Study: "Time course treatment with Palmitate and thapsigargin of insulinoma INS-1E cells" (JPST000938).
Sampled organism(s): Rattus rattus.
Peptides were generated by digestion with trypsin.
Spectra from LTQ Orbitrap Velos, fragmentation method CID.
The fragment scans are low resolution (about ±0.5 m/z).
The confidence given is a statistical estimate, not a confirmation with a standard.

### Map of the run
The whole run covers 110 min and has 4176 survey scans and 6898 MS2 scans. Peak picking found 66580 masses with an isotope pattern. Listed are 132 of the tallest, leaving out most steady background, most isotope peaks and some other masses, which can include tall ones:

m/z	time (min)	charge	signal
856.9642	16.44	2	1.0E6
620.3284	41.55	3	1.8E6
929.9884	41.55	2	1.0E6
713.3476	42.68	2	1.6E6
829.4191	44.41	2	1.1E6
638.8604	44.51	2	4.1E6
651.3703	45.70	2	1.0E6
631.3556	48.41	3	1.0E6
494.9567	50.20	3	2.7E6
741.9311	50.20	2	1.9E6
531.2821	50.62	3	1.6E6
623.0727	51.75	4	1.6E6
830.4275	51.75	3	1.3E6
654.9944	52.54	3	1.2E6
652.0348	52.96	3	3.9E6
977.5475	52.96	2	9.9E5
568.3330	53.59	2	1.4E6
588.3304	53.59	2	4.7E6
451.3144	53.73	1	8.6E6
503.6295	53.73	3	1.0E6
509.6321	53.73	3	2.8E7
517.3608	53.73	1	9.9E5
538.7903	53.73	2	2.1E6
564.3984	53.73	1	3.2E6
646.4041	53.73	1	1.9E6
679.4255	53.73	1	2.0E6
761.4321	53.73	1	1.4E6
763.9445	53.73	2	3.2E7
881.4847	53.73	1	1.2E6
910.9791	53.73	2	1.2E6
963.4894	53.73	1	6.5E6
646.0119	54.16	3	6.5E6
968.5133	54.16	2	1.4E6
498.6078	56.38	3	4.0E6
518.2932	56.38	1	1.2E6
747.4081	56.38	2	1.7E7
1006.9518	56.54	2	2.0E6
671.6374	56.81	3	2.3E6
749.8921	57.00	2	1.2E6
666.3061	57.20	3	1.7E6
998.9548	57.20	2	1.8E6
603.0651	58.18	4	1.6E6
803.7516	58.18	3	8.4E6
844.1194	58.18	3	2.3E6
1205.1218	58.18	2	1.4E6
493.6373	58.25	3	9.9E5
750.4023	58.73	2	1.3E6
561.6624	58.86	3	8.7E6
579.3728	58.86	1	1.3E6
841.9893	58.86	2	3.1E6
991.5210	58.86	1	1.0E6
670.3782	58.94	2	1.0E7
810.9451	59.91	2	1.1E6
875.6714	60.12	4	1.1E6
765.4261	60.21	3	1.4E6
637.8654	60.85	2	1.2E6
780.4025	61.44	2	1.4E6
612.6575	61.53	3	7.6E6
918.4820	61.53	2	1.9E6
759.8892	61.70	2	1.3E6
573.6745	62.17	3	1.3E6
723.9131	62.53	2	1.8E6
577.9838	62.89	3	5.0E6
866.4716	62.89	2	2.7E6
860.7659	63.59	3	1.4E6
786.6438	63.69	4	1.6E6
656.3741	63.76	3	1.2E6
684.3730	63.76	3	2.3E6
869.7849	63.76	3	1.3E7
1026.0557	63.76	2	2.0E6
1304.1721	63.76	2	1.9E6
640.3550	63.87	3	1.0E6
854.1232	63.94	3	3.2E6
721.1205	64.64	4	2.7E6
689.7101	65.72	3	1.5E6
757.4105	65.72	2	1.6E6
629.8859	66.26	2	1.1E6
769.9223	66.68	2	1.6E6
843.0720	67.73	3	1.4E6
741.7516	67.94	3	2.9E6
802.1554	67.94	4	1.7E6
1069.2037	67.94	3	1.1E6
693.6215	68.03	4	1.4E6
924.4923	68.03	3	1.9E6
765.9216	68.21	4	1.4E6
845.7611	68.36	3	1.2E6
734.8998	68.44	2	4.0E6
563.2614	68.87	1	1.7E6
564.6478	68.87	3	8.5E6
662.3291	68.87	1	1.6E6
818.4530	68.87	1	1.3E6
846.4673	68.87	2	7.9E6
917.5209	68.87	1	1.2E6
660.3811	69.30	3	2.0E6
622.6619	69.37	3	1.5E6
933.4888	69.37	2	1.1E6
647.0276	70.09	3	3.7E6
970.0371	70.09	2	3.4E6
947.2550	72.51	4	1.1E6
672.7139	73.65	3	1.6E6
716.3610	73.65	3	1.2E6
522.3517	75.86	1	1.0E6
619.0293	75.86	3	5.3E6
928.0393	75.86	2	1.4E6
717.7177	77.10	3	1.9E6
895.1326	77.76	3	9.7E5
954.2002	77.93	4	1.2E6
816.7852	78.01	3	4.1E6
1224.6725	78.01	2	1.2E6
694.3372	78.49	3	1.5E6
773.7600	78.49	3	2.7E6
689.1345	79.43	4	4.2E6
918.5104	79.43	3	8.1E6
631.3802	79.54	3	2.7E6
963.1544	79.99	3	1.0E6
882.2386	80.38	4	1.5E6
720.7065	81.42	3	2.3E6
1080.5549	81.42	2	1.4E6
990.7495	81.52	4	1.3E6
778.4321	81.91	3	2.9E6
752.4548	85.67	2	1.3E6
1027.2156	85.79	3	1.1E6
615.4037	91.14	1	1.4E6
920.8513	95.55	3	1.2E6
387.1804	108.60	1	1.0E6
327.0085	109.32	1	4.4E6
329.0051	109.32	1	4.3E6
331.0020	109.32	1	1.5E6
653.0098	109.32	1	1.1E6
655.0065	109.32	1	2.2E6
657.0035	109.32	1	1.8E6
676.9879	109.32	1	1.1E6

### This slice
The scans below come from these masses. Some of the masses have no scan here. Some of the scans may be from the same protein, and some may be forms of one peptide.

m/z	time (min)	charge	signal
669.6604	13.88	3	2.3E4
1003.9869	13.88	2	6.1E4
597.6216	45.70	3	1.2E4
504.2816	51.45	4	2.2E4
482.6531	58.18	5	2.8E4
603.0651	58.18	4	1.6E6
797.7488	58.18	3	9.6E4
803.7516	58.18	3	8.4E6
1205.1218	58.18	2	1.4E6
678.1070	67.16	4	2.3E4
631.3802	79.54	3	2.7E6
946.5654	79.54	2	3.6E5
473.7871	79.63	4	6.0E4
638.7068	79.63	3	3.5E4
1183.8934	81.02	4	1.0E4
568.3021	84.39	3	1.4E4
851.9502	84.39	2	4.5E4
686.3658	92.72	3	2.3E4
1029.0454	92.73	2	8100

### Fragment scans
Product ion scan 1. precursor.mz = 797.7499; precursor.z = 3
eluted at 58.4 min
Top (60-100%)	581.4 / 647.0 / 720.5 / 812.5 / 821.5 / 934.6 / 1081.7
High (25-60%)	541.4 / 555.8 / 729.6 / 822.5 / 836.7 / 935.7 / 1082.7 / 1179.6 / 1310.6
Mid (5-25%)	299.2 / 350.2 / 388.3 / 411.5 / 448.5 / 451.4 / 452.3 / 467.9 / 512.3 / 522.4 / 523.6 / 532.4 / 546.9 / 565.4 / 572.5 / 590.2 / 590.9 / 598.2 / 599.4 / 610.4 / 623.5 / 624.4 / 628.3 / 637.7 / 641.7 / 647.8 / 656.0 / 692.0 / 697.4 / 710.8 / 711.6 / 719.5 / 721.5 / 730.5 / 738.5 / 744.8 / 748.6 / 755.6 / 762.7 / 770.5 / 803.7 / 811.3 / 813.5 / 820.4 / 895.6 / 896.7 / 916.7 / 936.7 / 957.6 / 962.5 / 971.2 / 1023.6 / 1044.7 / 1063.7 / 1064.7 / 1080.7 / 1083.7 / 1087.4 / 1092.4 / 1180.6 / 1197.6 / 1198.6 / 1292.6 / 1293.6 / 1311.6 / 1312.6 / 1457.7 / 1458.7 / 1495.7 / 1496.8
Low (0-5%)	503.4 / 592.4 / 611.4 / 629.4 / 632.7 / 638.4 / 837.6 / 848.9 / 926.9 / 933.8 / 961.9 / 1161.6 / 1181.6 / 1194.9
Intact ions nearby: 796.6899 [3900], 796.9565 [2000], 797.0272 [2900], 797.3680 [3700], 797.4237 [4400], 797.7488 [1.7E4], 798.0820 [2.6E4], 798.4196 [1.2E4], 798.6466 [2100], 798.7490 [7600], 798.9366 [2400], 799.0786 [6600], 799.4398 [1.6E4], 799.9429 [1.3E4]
Explained peaks:
821.5,y(5)
1081.7,y(7)
720.5,y(4)
812.5,b(5)
647.0,b(10)-H2O²⁺
934.6,y(6)
1082.7,y(7) M+1
1179.6,b(9)-H2O
729.6,b(11)²⁺
822.5,y(5) M+1
555.8,b(8)²⁺
541.4,y(7)²⁺
836.7,b(13)²⁺
1310.6,b(10)
452.3,b(1)
512.3,b(7)²⁺
721.5,y(4) M+1
813.5,b(5) M+1
623.5,y(3)
451.4,y(1)
610.4,b(3)
1180.6,b(9)-H2O M+1
1063.7,y(7)-H2O
697.4,b(4)
467.9,y(6)²⁺
1023.6,b(7)
1311.6,b(10) M+1
656.0,b(10)²⁺
546.9,b(8)-H2O²⁺
971.2,b(16)²⁺
1197.6,b(9)
1457.7,b(11)
1064.7,y(7)-H2O M+1
598.2,y(8)²⁺
1292.6,b(10)-H2O
522.4,y(2)
411.5,y(5)²⁺
1458.7,b(11) M+1
599.4,b(9)²⁺
916.7,y(6)-H2O
1198.6,b(9) M+1
624.4,y(3) M+1
611.4,b(3) M+1
1194.9,y(8)
592.4,b(3)-H2O
Rank 1: [iTRAQ8plex]-M[Oxidation]SASDPNSSIFLTD[Dehydrated]TAK[iTRAQ8plex] 45% / [iTRAQ8plex]-M[Oxidation]SASDPNSSIFLT[Dehydrated]DTAK[iTRAQ8plex] 40%
Source protein: Tryptophan--tRNA ligase, cytoplasmic (Wars1, Q6P7B0, Rattus norvegicus)

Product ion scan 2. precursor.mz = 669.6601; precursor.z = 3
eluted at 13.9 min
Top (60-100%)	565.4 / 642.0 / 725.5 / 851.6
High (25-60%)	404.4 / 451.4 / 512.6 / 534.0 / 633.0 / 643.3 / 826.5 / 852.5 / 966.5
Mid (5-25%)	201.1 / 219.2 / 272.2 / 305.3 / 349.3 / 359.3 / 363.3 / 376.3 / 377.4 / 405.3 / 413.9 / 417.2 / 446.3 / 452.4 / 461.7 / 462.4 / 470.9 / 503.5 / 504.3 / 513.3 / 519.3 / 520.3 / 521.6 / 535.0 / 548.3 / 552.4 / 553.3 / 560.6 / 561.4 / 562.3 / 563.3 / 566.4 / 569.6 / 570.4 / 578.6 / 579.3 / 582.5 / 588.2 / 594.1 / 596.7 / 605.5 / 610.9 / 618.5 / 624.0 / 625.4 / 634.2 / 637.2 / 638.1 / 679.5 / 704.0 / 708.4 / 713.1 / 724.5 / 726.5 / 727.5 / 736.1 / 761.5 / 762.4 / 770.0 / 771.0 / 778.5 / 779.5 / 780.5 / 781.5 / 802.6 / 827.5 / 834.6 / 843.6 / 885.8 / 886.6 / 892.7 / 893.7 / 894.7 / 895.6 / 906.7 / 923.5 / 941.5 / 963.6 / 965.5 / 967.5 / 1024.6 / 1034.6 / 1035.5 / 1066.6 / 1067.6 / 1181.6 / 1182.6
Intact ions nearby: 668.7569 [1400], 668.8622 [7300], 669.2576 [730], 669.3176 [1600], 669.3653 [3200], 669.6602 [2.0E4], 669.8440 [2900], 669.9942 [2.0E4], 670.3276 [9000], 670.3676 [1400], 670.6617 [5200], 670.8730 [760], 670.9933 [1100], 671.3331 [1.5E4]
Explained peaks:
642.0,b(9)²⁺
565.4,y(2)
851.6,b(5)
725.5,y(3)
633.0,b(9)-H2O²⁺
404.4,b(1)
534.0,b(7)²⁺
451.4,y(1)
826.5,y(4)
780.5,b(4)
519.3,b(2)
965.5,b(6)
582.5,b(8)-H2O²⁺
1181.6,b(8)
1066.6,b(7)
363.3,y(3)²⁺
566.4,y(2) M+1
923.5,y(5)-H2O
413.9,y(4)²⁺
770.0,b(11)-H2O²⁺
726.5,y(3) M+1
941.5,y(5)
679.5,b(3)
376.3,a(1)
1182.6,b(8) M+1
762.4,b(4)-H2O
452.4,y(1) M+1
827.5,y(4) M+1
802.6,y(11)²⁺
405.3,b(1) M+1
781.5,b(4) M+1
736.1,y(10)-H2O²⁺
520.3,b(2) M+1
1024.6,y(6)-H2O
Rank 1: [iTRAQ8plex]-VDC[Carbamidomethyl]TANTN[Deamidated]TC[Carbamidomethyl]NK[iTRAQ8plex] 80% / [iTRAQ8plex]-VDC[Carbamidomethyl]TAN[Deamidated]TNTC[Carbamidomethyl]NK[iTRAQ8plex] 20%
Source protein: Protein disulfide-isomerase A3 (Pdia3, P11598, Rattus norvegicus)

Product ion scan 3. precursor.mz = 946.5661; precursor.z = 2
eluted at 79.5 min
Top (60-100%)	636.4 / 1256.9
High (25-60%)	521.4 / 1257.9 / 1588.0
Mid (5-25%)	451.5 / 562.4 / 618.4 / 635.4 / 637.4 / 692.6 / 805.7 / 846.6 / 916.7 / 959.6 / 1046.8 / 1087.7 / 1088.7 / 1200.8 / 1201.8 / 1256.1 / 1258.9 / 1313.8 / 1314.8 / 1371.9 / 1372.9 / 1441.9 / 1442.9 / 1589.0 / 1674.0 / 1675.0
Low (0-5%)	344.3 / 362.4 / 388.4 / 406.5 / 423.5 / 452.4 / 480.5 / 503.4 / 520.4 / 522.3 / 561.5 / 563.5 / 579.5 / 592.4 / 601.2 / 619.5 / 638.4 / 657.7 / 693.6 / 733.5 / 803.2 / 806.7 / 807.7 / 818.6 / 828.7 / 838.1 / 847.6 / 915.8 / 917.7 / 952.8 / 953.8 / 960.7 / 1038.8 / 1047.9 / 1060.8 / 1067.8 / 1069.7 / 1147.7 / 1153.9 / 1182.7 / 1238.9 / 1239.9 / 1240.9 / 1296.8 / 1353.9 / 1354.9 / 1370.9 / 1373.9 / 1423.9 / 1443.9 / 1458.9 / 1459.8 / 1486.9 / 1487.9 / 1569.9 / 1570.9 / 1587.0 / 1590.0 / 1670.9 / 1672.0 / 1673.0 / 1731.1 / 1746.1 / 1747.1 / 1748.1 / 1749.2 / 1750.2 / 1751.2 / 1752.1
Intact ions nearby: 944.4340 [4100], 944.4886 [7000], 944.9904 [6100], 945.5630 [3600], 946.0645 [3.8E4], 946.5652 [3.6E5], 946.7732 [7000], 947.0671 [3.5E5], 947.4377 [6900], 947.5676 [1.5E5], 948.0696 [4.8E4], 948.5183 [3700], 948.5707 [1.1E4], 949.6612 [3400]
Explained peaks:
636.4,b(3)
1256.9,y(8)
1257.9,y(8) M+1
521.4,b(2)
1371.9,y(9)
637.4,b(3) M+1
1087.7,b(7)
1372.9,y(9) M+1
846.6,b(5)
451.5,y(1)
618.4,b(3)-H2O
916.7,y(5)-NH3
1200.8,b(8)
1313.8,b(9)
805.7,y(4)
959.6,b(6)
692.6,y(3)
1441.9,b(10)
562.4,y(2)-NH3
1442.9,b(10) M+1
1314.8,b(9) M+1
1046.8,y(6)
1088.7,b(7) M+1
1201.8,b(8) M+1
522.3,b(2) M+1
579.5,y(2)
806.7,y(4) M+1
1486.9,y(10)
503.4,b(2)-H2O
1239.9,y(8)-NH3
1487.9,y(10) M+1
1047.9,y(6) M+1
960.7,b(6) M+1
915.8,y(5)-H2O
406.5,b(1)
847.6,b(5) M+1
561.5,y(2)-H2O
917.7,y(5)-NH3 M+1
818.6,a(5)
452.4,y(1) M+1
619.5,b(3)-H2O M+1
693.6,y(3) M+1
1240.9,y(8)-NH3 M+1
563.5,y(2)-NH3 M+1
Rank 1: [iTRAQ8plex]-TDDPLLQLLQK[iTRAQ8plex] 99%
Source protein: m7GpppX diphosphatase (Dcps, Q8K4F7, Rattus norvegicus)

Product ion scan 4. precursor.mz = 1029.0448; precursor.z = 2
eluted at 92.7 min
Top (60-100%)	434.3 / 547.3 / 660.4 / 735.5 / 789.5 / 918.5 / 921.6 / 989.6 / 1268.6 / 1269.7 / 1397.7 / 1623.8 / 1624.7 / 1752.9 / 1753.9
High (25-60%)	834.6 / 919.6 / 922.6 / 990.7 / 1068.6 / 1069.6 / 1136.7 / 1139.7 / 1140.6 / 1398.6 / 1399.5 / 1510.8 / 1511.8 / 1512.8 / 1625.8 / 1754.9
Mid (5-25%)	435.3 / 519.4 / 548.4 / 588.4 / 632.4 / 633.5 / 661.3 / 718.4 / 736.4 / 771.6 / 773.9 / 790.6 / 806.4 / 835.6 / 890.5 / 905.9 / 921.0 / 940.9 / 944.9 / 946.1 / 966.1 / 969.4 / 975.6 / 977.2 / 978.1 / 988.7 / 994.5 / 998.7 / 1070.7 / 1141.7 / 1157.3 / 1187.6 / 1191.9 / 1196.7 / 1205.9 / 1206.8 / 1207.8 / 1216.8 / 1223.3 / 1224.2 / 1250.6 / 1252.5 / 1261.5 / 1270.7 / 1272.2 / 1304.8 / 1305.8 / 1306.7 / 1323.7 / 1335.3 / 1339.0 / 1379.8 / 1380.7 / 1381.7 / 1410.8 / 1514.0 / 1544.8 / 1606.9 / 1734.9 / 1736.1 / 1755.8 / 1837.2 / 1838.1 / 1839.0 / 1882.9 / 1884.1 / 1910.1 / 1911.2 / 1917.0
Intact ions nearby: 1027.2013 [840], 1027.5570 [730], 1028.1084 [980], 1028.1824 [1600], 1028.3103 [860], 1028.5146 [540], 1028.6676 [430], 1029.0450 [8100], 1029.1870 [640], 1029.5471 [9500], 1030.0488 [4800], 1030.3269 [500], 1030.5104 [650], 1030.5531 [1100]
Explained peaks:
989.6,b(6)
1268.6,y(11)
1269.7,y(11) M+1
1397.7,y(12)
918.5,b(5)
735.5,y(6)
1624.7,y(14) M+1
434.3,b(1)
547.3,b(2)
1623.8,y(14)
921.6,y(8)
660.4,b(3)
789.5,b(4)
1139.7,y(10)
1510.8,y(13)
1398.6,y(12) M+1
1511.8,y(13) M+1
1136.7,b(7)
1068.6,y(9)
990.7,b(6) M+1
922.6,y(8) M+1
919.6,b(5) M+1
834.6,y(7)
736.4,y(6) M+1
1304.8,b(9)-H2O
1305.8,b(9)-H2O M+1
519.4,a(2)
435.3,b(1) M+1
588.4,y(5)
548.4,b(2) M+1
632.4,a(3)
835.6,y(7) M+1
661.3,b(3) M+1
771.6,b(4)-H2O
790.6,b(4) M+1
1250.6,y(11)-H2O
890.5,a(5)
1606.9,y(14)-NH3
1882.9,b(14)
718.4,y(6)-NH3
Rank 1: [iTRAQ8plex]-ELLEEAFSVFGQVER 99%
Source protein: Non-POU domain-containing octamer-binding protein (Nono, Q5FVM4, Rattus norvegicus)

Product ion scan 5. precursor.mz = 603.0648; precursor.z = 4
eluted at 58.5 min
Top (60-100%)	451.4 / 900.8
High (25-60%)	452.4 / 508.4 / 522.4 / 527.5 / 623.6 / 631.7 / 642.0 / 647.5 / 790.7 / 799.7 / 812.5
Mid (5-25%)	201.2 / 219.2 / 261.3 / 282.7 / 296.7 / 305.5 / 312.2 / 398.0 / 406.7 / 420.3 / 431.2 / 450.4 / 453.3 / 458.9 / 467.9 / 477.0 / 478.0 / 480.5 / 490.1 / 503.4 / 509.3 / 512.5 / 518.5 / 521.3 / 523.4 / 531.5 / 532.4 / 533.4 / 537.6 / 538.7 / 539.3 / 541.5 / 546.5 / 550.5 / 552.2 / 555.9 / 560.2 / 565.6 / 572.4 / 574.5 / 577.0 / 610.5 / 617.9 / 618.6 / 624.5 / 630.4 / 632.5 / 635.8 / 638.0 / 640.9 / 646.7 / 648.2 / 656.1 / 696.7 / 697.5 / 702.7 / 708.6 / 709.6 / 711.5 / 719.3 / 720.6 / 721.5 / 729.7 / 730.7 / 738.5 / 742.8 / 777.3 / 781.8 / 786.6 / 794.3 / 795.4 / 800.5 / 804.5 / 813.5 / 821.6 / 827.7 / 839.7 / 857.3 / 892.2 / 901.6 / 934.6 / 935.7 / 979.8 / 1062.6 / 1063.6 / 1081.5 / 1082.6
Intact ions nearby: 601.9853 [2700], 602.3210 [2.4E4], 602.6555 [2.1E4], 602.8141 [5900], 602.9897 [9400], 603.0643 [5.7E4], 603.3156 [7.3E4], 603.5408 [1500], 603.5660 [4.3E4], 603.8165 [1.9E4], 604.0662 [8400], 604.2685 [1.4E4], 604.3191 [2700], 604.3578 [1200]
Explained peaks:
451.4,y(1)
900.8,y(14)²⁺
799.7,y(12)²⁺
522.4,y(2)
812.5,b(5)
623.6,y(3)
521.3,b(2)-H2O
720.6,b(11)-H2O²⁺ or y(4)-H2O
539.3,b(2)
656.1,b(10)²⁺
550.5,y(7)²⁺
729.7,b(11)²⁺
738.5,y(4)
857.3,y(13)²⁺
555.9,b(8)²⁺
813.5,b(5) M+1
477.0,y(6)²⁺
523.4,y(2) M+1
821.6,y(5)-H2O
839.7,y(5)
697.5,b(4)
610.5,b(3)
934.6,y(6)-H2O
420.3,y(5)²⁺
Rank 1: [iTRAQ8plex]-M[Oxidation]SASDPNSSIFLTDTAK[iTRAQ8plex] 99%
Source protein: Tryptophan--tRNA ligase, cytoplasmic (Wars1, Q6P7B0, Rattus norvegicus)

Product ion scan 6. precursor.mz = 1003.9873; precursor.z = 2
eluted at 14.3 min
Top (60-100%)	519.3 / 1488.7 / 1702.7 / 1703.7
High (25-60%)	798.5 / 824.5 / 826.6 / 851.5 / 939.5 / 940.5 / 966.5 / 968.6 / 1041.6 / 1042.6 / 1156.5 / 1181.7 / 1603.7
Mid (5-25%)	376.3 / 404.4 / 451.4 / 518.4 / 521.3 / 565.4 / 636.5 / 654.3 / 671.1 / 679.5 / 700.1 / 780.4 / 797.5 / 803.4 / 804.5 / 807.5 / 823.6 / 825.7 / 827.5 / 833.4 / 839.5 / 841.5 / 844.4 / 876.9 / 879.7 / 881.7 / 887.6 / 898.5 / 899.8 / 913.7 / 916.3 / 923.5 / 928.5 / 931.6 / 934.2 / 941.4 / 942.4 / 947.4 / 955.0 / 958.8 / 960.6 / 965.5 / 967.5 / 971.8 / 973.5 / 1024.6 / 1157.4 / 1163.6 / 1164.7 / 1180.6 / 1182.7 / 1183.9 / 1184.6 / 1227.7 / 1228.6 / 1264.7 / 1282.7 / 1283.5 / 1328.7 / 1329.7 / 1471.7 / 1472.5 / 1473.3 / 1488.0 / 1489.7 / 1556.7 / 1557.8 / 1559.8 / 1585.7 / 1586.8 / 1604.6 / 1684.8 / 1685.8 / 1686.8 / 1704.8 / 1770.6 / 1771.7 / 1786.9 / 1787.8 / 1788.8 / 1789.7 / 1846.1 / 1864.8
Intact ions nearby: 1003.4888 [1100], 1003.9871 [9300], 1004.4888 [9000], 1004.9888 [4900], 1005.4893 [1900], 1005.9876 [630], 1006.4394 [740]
Explained peaks:
519.3,b(2)
1488.7,y(10)
1603.7,y(11)
826.6,y(4)
1181.7,b(8)
851.5,b(5)
1042.6,y(6)
1156.5,y(7)
404.4,b(1)
780.4,b(4)
823.6,a(5)
1227.7,y(8)
1489.7,y(10) M+1
451.4,y(1)
1024.6,y(6)-H2O
1556.7,b(11)
679.5,b(3)
376.3,a(1)
965.5,b(6)
1182.7,b(8) M+1
1228.6,y(8) M+1
1164.7,b(8)-NH3
1328.7,y(9)
1282.7,b(9)
565.4,y(2)
833.4,b(5)-H2O
827.5,y(4) M+1
923.5,y(5)-H2O
1157.4,y(7) M+1
1163.6,b(8)-H2O
1329.7,y(9) M+1
1264.7,b(9)-H2O
1604.6,y(11) M+1
1283.5,b(9) M+1
1557.8,b(11) M+1
Rank 1: [iTRAQ8plex]-VDC[Carbamidomethyl]TANTN[Deamidated]TC[Carbamidomethyl]NK[iTRAQ8plex] 65% / [iTRAQ8plex]-VDC[Carbamidomethyl]TAN[Deamidated]TNTC[Carbamidomethyl]NK[iTRAQ8plex] 30%
Source protein: Protein disulfide-isomerase A3 (Pdia3, P11598, Rattus norvegicus)

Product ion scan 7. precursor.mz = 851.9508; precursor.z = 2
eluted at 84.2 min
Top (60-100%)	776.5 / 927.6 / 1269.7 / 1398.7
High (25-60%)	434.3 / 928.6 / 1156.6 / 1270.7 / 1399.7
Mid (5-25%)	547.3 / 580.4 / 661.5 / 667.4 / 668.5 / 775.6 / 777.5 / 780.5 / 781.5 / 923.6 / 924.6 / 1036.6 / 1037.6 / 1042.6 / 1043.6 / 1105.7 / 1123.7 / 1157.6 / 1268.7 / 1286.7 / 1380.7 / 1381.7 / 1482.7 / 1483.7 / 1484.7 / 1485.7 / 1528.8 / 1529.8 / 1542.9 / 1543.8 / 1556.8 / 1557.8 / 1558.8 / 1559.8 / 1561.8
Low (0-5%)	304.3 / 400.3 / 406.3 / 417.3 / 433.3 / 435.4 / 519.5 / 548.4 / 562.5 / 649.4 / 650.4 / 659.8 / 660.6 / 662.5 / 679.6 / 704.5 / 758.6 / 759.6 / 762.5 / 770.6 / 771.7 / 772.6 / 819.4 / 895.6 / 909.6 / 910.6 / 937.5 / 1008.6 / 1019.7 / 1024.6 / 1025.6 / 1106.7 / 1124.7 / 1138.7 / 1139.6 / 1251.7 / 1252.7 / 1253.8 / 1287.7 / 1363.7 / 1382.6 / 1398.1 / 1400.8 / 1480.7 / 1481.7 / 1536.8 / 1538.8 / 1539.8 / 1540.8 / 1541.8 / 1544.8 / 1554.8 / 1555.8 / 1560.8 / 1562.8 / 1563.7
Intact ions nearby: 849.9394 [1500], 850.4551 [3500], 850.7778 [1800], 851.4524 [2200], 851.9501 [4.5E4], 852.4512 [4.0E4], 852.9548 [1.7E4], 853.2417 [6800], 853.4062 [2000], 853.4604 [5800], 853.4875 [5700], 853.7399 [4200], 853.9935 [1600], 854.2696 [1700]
Explained peaks:
927.6,y(7)
776.5,b(4)
1269.7,y(10)
434.3,b(1)
928.6,y(7) M+1
1156.6,y(9)
1270.7,y(10) M+1
923.6,b(5)
667.4,y(5)
1036.6,b(6)
777.5,b(4) M+1
1042.6,y(8)
547.3,b(2)
1157.6,y(9) M+1
661.5,b(3)
1528.8,b(10)
780.5,y(6)
1043.6,y(8) M+1
1105.7,b(7)-H2O
1529.8,b(10) M+1
1123.7,b(7)
668.5,y(5) M+1
781.5,y(6) M+1
924.6,b(5) M+1
580.4,y(4)
1268.7,b(8)-H2O
1037.6,b(6) M+1
1286.7,b(8)
1252.7,y(10)-NH3
1139.6,y(9)-NH3
435.4,b(1) M+1
519.5,a(2)
759.6,b(4)-NH3
909.6,y(7)-H2O
1008.6,a(6)
662.5,b(3) M+1
417.3,y(3)
650.4,y(5)-NH3
649.4,y(5)-H2O
1251.7,y(10)-H2O
1019.7,b(6)-NH3
400.3,y(3)-NH3
758.6,b(4)-H2O
1024.6,y(8)-H2O
1124.7,b(7) M+1
1287.7,b(8) M+1
910.6,y(7)-H2O M+1
304.3,y(2)
1253.8,y(10)-NH3 M+1
1138.7,y(9)-H2O
406.3,a(1)
762.5,y(6)-H2O
548.4,b(2) M+1
Rank 1: [iTRAQ8plex]-ELNDFISYLQ[Deamidated]R 99%
Source protein: Protein disulfide-isomerase A3 (Pdia3, P11598, Rattus norvegicus)

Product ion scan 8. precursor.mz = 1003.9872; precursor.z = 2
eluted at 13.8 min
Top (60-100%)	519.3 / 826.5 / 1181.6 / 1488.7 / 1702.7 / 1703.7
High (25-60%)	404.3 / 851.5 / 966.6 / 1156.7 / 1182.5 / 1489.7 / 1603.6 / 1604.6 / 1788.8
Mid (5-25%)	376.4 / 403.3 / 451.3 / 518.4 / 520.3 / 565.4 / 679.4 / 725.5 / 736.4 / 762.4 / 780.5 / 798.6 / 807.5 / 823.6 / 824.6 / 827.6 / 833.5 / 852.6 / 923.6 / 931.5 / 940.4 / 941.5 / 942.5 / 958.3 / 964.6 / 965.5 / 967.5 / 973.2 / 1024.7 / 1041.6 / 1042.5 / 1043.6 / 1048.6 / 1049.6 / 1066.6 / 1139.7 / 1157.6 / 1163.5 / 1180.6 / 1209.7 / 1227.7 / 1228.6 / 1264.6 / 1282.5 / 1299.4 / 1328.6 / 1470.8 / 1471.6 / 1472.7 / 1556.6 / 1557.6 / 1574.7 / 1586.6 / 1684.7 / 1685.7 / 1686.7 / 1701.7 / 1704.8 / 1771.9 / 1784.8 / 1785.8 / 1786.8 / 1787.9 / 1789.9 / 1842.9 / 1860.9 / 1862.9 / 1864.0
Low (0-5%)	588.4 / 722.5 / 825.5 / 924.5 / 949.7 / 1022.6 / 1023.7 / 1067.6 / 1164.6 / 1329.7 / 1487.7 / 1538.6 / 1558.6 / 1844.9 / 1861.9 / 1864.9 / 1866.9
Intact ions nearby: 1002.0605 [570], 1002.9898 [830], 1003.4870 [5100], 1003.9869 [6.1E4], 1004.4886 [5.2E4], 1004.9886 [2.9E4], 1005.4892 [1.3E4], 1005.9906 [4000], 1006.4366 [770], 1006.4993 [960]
Explained peaks:
519.3,b(2)
826.5,y(4)
1181.6,b(8)
1488.7,y(10)
1603.6,y(11)
1489.7,y(10) M+1
1604.6,y(11) M+1
404.3,b(1)
1156.7,y(7)
1182.5,b(8) M+1
851.5,b(5)
941.5,y(5)
1556.6,b(11)
965.5,b(6)
1227.7,y(8)
1471.6,y(10)-NH3
1557.6,b(11) M+1
780.5,b(4)
520.3,b(2) M+1
1042.5,y(6)
679.4,b(3)
1328.6,y(9)
451.3,y(1)
827.6,y(4) M+1
1066.6,b(7)
1228.6,y(8) M+1
833.5,b(5)-H2O
725.5,y(3)
1157.6,y(7) M+1
852.6,b(5) M+1
1586.6,y(11)-NH3
565.4,y(2)
1163.5,b(8)-H2O
1048.6,b(7)-H2O
923.6,y(5)-H2O
1472.7,y(10)-NH3 M+1
1282.5,b(9)
376.4,a(1)
1043.6,y(6) M+1
1139.7,y(7)-NH3
1024.7,y(6)-H2O
1264.6,b(9)-H2O
762.4,b(4)-H2O
1470.8,y(10)-H2O
1209.7,y(8)-H2O
942.5,y(5) M+1
1067.6,b(7) M+1
1329.7,y(9) M+1
1538.6,b(11)-H2O
Rank 1: [iTRAQ8plex]-VDC[Carbamidomethyl]TANTN[Deamidated]TC[Carbamidomethyl]NK[iTRAQ8plex] 98%
Source protein: Protein disulfide-isomerase A3 (Pdia3, P11598, Rattus norvegicus)

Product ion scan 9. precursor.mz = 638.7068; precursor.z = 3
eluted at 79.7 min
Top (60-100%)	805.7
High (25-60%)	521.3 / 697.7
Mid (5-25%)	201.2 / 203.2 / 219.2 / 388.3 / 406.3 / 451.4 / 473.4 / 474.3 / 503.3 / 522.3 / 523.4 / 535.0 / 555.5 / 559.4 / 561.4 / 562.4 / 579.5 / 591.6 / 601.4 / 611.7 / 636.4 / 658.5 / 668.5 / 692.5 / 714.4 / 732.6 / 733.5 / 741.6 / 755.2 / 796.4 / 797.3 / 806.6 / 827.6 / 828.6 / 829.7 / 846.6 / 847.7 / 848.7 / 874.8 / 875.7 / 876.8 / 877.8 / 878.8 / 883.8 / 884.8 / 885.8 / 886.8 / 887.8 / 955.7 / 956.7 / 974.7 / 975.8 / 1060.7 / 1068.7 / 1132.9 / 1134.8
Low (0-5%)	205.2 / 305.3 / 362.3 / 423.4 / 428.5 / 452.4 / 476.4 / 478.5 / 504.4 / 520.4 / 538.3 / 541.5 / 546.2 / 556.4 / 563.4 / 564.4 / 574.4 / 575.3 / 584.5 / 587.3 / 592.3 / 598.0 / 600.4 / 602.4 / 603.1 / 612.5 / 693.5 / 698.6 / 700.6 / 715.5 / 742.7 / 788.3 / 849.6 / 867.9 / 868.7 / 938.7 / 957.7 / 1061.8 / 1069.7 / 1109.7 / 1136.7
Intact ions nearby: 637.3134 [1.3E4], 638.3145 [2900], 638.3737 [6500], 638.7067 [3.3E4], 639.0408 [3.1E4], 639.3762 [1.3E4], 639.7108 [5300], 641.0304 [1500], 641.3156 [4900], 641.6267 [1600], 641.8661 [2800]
Explained peaks: -
Rank 1: no confident match

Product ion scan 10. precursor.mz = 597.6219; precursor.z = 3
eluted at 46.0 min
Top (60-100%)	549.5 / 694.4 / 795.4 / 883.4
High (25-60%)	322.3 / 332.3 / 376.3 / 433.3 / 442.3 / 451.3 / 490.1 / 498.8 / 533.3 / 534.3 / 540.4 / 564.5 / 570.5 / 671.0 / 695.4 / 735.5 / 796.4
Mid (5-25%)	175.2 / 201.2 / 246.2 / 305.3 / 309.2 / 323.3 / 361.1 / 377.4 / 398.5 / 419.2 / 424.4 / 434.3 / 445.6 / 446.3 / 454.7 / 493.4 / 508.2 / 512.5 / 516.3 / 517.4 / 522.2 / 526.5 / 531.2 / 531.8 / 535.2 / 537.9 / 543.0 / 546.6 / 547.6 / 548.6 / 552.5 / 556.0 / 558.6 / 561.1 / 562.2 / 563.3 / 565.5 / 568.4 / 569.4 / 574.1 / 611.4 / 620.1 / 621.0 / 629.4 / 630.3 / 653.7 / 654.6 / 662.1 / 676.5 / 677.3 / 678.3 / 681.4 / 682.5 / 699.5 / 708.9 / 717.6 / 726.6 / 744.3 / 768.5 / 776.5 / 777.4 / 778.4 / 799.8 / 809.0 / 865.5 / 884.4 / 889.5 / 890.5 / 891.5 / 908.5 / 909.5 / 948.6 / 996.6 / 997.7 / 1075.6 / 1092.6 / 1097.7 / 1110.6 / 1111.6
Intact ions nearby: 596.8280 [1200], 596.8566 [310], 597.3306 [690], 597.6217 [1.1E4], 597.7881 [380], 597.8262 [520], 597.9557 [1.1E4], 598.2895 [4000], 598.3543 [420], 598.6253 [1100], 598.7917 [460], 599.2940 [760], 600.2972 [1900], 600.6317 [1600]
Explained peaks:
795.4,y(6)
694.4,y(5)
549.5,b(8)²⁺
883.4,b(6)
451.3,y(3)
433.3,b(2)
322.3,y(2)
671.0,b(10)²⁺
540.4,b(8)-H2O²⁺
796.4,y(6) M+1
534.3,b(3)
735.5,b(11)²⁺
498.8,b(7)²⁺
376.3,b(1)
442.3,b(6)²⁺
695.4,y(5) M+1
726.6,b(11)-H2O²⁺
884.4,b(6) M+1
556.0,y(9)²⁺
681.4,b(4)
778.4,y(6)-NH3
516.3,b(3)-H2O
908.5,y(7)
662.1,b(10)-H2O²⁺
996.6,b(7)
809.0,b(12)²⁺
891.5,y(7)-NH3
175.2,y(1)
398.5,y(6)²⁺
768.5,b(5)
677.3,y(5)-NH3
777.4,y(6)-H2O
454.7,y(7)²⁺
909.5,y(7) M+1
699.5,y(12)-H2O²⁺
535.2,b(3) M+1
997.7,b(7) M+1
629.4,y(10)²⁺
865.5,b(6)-H2O
682.5,b(4) M+1
1110.6,y(9)
1092.6,y(9)-H2O
377.4,b(1) M+1
1097.7,b(8)
512.5,y(8)²⁺
Rank 1: [iTRAQ8plex]-AGTM[Oxidation]SDLTNEEFR 99%
Source protein: Similar to human chromosome 8 open reading frame 33 (C7h8orf33, D3ZDG0, Rattus norvegicus)

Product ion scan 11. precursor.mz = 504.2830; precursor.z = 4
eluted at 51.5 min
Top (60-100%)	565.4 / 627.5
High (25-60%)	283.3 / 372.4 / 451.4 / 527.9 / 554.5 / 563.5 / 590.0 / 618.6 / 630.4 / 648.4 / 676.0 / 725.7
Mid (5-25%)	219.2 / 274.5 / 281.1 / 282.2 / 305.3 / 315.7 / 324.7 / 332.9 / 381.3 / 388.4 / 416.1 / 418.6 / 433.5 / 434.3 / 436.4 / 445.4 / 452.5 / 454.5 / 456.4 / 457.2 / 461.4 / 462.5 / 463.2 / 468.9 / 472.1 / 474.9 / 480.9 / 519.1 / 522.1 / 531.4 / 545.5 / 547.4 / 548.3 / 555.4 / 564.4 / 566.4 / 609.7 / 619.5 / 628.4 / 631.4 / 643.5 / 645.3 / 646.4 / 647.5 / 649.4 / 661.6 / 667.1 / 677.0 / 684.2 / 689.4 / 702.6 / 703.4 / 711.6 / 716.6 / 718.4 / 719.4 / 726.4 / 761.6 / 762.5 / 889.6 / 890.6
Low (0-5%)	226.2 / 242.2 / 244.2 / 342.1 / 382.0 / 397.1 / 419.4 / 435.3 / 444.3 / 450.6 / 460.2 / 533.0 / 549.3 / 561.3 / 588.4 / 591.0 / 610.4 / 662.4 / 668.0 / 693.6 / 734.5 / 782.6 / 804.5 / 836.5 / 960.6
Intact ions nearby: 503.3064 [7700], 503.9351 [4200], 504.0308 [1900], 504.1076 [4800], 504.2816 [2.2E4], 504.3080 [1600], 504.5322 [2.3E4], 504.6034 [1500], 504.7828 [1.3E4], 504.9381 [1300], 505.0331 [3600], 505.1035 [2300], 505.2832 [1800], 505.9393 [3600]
Explained peaks:
565.4,y(2)
627.5,y(9)²⁺
283.3,y(2)²⁺
676.0,b(10)²⁺
563.5,y(8)²⁺
451.4,y(1)
554.5,b(7)²⁺
648.4,b(3)
725.7,b(11)²⁺
590.0,b(8)²⁺
630.4,b(3)-H2O
527.9,y(7)²⁺
547.4,b(2)
566.4,y(2) M+1
761.6,b(4)
434.3,b(1)
667.1,b(10)-H2O²⁺
889.6,b(5)
454.5,y(6)²⁺
684.2,y(10)²⁺
480.9,b(6)²⁺
716.6,b(11)-H2O²⁺
649.4,b(3) M+1
452.5,y(1) M+1
631.4,b(3)-H2O M+1
762.5,b(4) M+1
890.6,b(5) M+1
960.6,b(6)
435.3,b(1) M+1
734.5,y(11)²⁺
836.5,y(5)
Rank 1: [iTRAQ8plex]-ELTLQAM[Oxidation]ADGVNK[iTRAQ8plex] 99%
Source protein: Neuroendocrine convertase 2 (Pcsk2, P28841, Rattus norvegicus)

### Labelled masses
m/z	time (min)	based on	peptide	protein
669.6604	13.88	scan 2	[iTRAQ8plex]-VDC[Carbamidomethyl]TANTN[Deamidated]TC[Carbamidomethyl]NK[iTRAQ8plex] (site uncertain)	Pdia3
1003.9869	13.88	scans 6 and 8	[iTRAQ8plex]-VDC[Carbamidomethyl]TANTN[Deamidated]TC[Carbamidomethyl]NK[iTRAQ8plex]	Pdia3
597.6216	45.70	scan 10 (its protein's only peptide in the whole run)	[iTRAQ8plex]-AGTM[Oxidation]SDLTNEEFR	C7h8orf33 (rests on one peptide)
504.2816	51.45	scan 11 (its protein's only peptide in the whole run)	[iTRAQ8plex]-ELTLQAM[Oxidation]ADGVNK[iTRAQ8plex]	Pcsk2 (rests on one peptide)
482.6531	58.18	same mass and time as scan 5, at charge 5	[iTRAQ8plex]-M[Oxidation]SASDPNSSIFLTDTAK[iTRAQ8plex]	Wars1
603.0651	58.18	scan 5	[iTRAQ8plex]-M[Oxidation]SASDPNSSIFLTDTAK[iTRAQ8plex]	Wars1
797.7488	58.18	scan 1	[iTRAQ8plex]-M[Oxidation]SASDPNSSIFLTD[Dehydrated]TAK[iTRAQ8plex] (site uncertain)	Wars1
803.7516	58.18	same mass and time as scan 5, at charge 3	[iTRAQ8plex]-M[Oxidation]SASDPNSSIFLTDTAK[iTRAQ8plex]	Wars1
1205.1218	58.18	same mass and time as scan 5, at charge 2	[iTRAQ8plex]-M[Oxidation]SASDPNSSIFLTDTAK[iTRAQ8plex]	Wars1
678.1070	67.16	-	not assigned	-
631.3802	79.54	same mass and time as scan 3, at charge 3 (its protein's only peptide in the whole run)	[iTRAQ8plex]-TDDPLLQLLQK[iTRAQ8plex]	Dcps (rests on one peptide)
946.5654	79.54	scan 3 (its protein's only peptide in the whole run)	[iTRAQ8plex]-TDDPLLQLLQK[iTRAQ8plex]	Dcps (rests on one peptide)
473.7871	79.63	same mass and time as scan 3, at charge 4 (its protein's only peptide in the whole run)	[iTRAQ8plex]-TDDPLLQLLQK[iTRAQ8plex]	Dcps (rests on one peptide)
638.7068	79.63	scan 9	not assigned	-
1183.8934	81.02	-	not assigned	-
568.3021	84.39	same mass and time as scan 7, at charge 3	[iTRAQ8plex]-ELNDFISYLQ[Deamidated]R	Pdia3
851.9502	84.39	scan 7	[iTRAQ8plex]-ELNDFISYLQ[Deamidated]R	Pdia3
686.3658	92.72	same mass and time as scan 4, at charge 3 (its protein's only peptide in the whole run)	[iTRAQ8plex]-ELLEEAFSVFGQVER	Nono (rests on one peptide)
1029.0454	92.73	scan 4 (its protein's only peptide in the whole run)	[iTRAQ8plex]-ELLEEAFSVFGQVER	Nono (rests on one peptide)

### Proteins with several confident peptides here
- Scans 2, 6, 7 and 8: 2 peptides of Protein disulfide-isomerase A3 (Pdia3, P11598, Rattus norvegicus). These scans cover residues 83-94 and 472-482 of its 505 residues.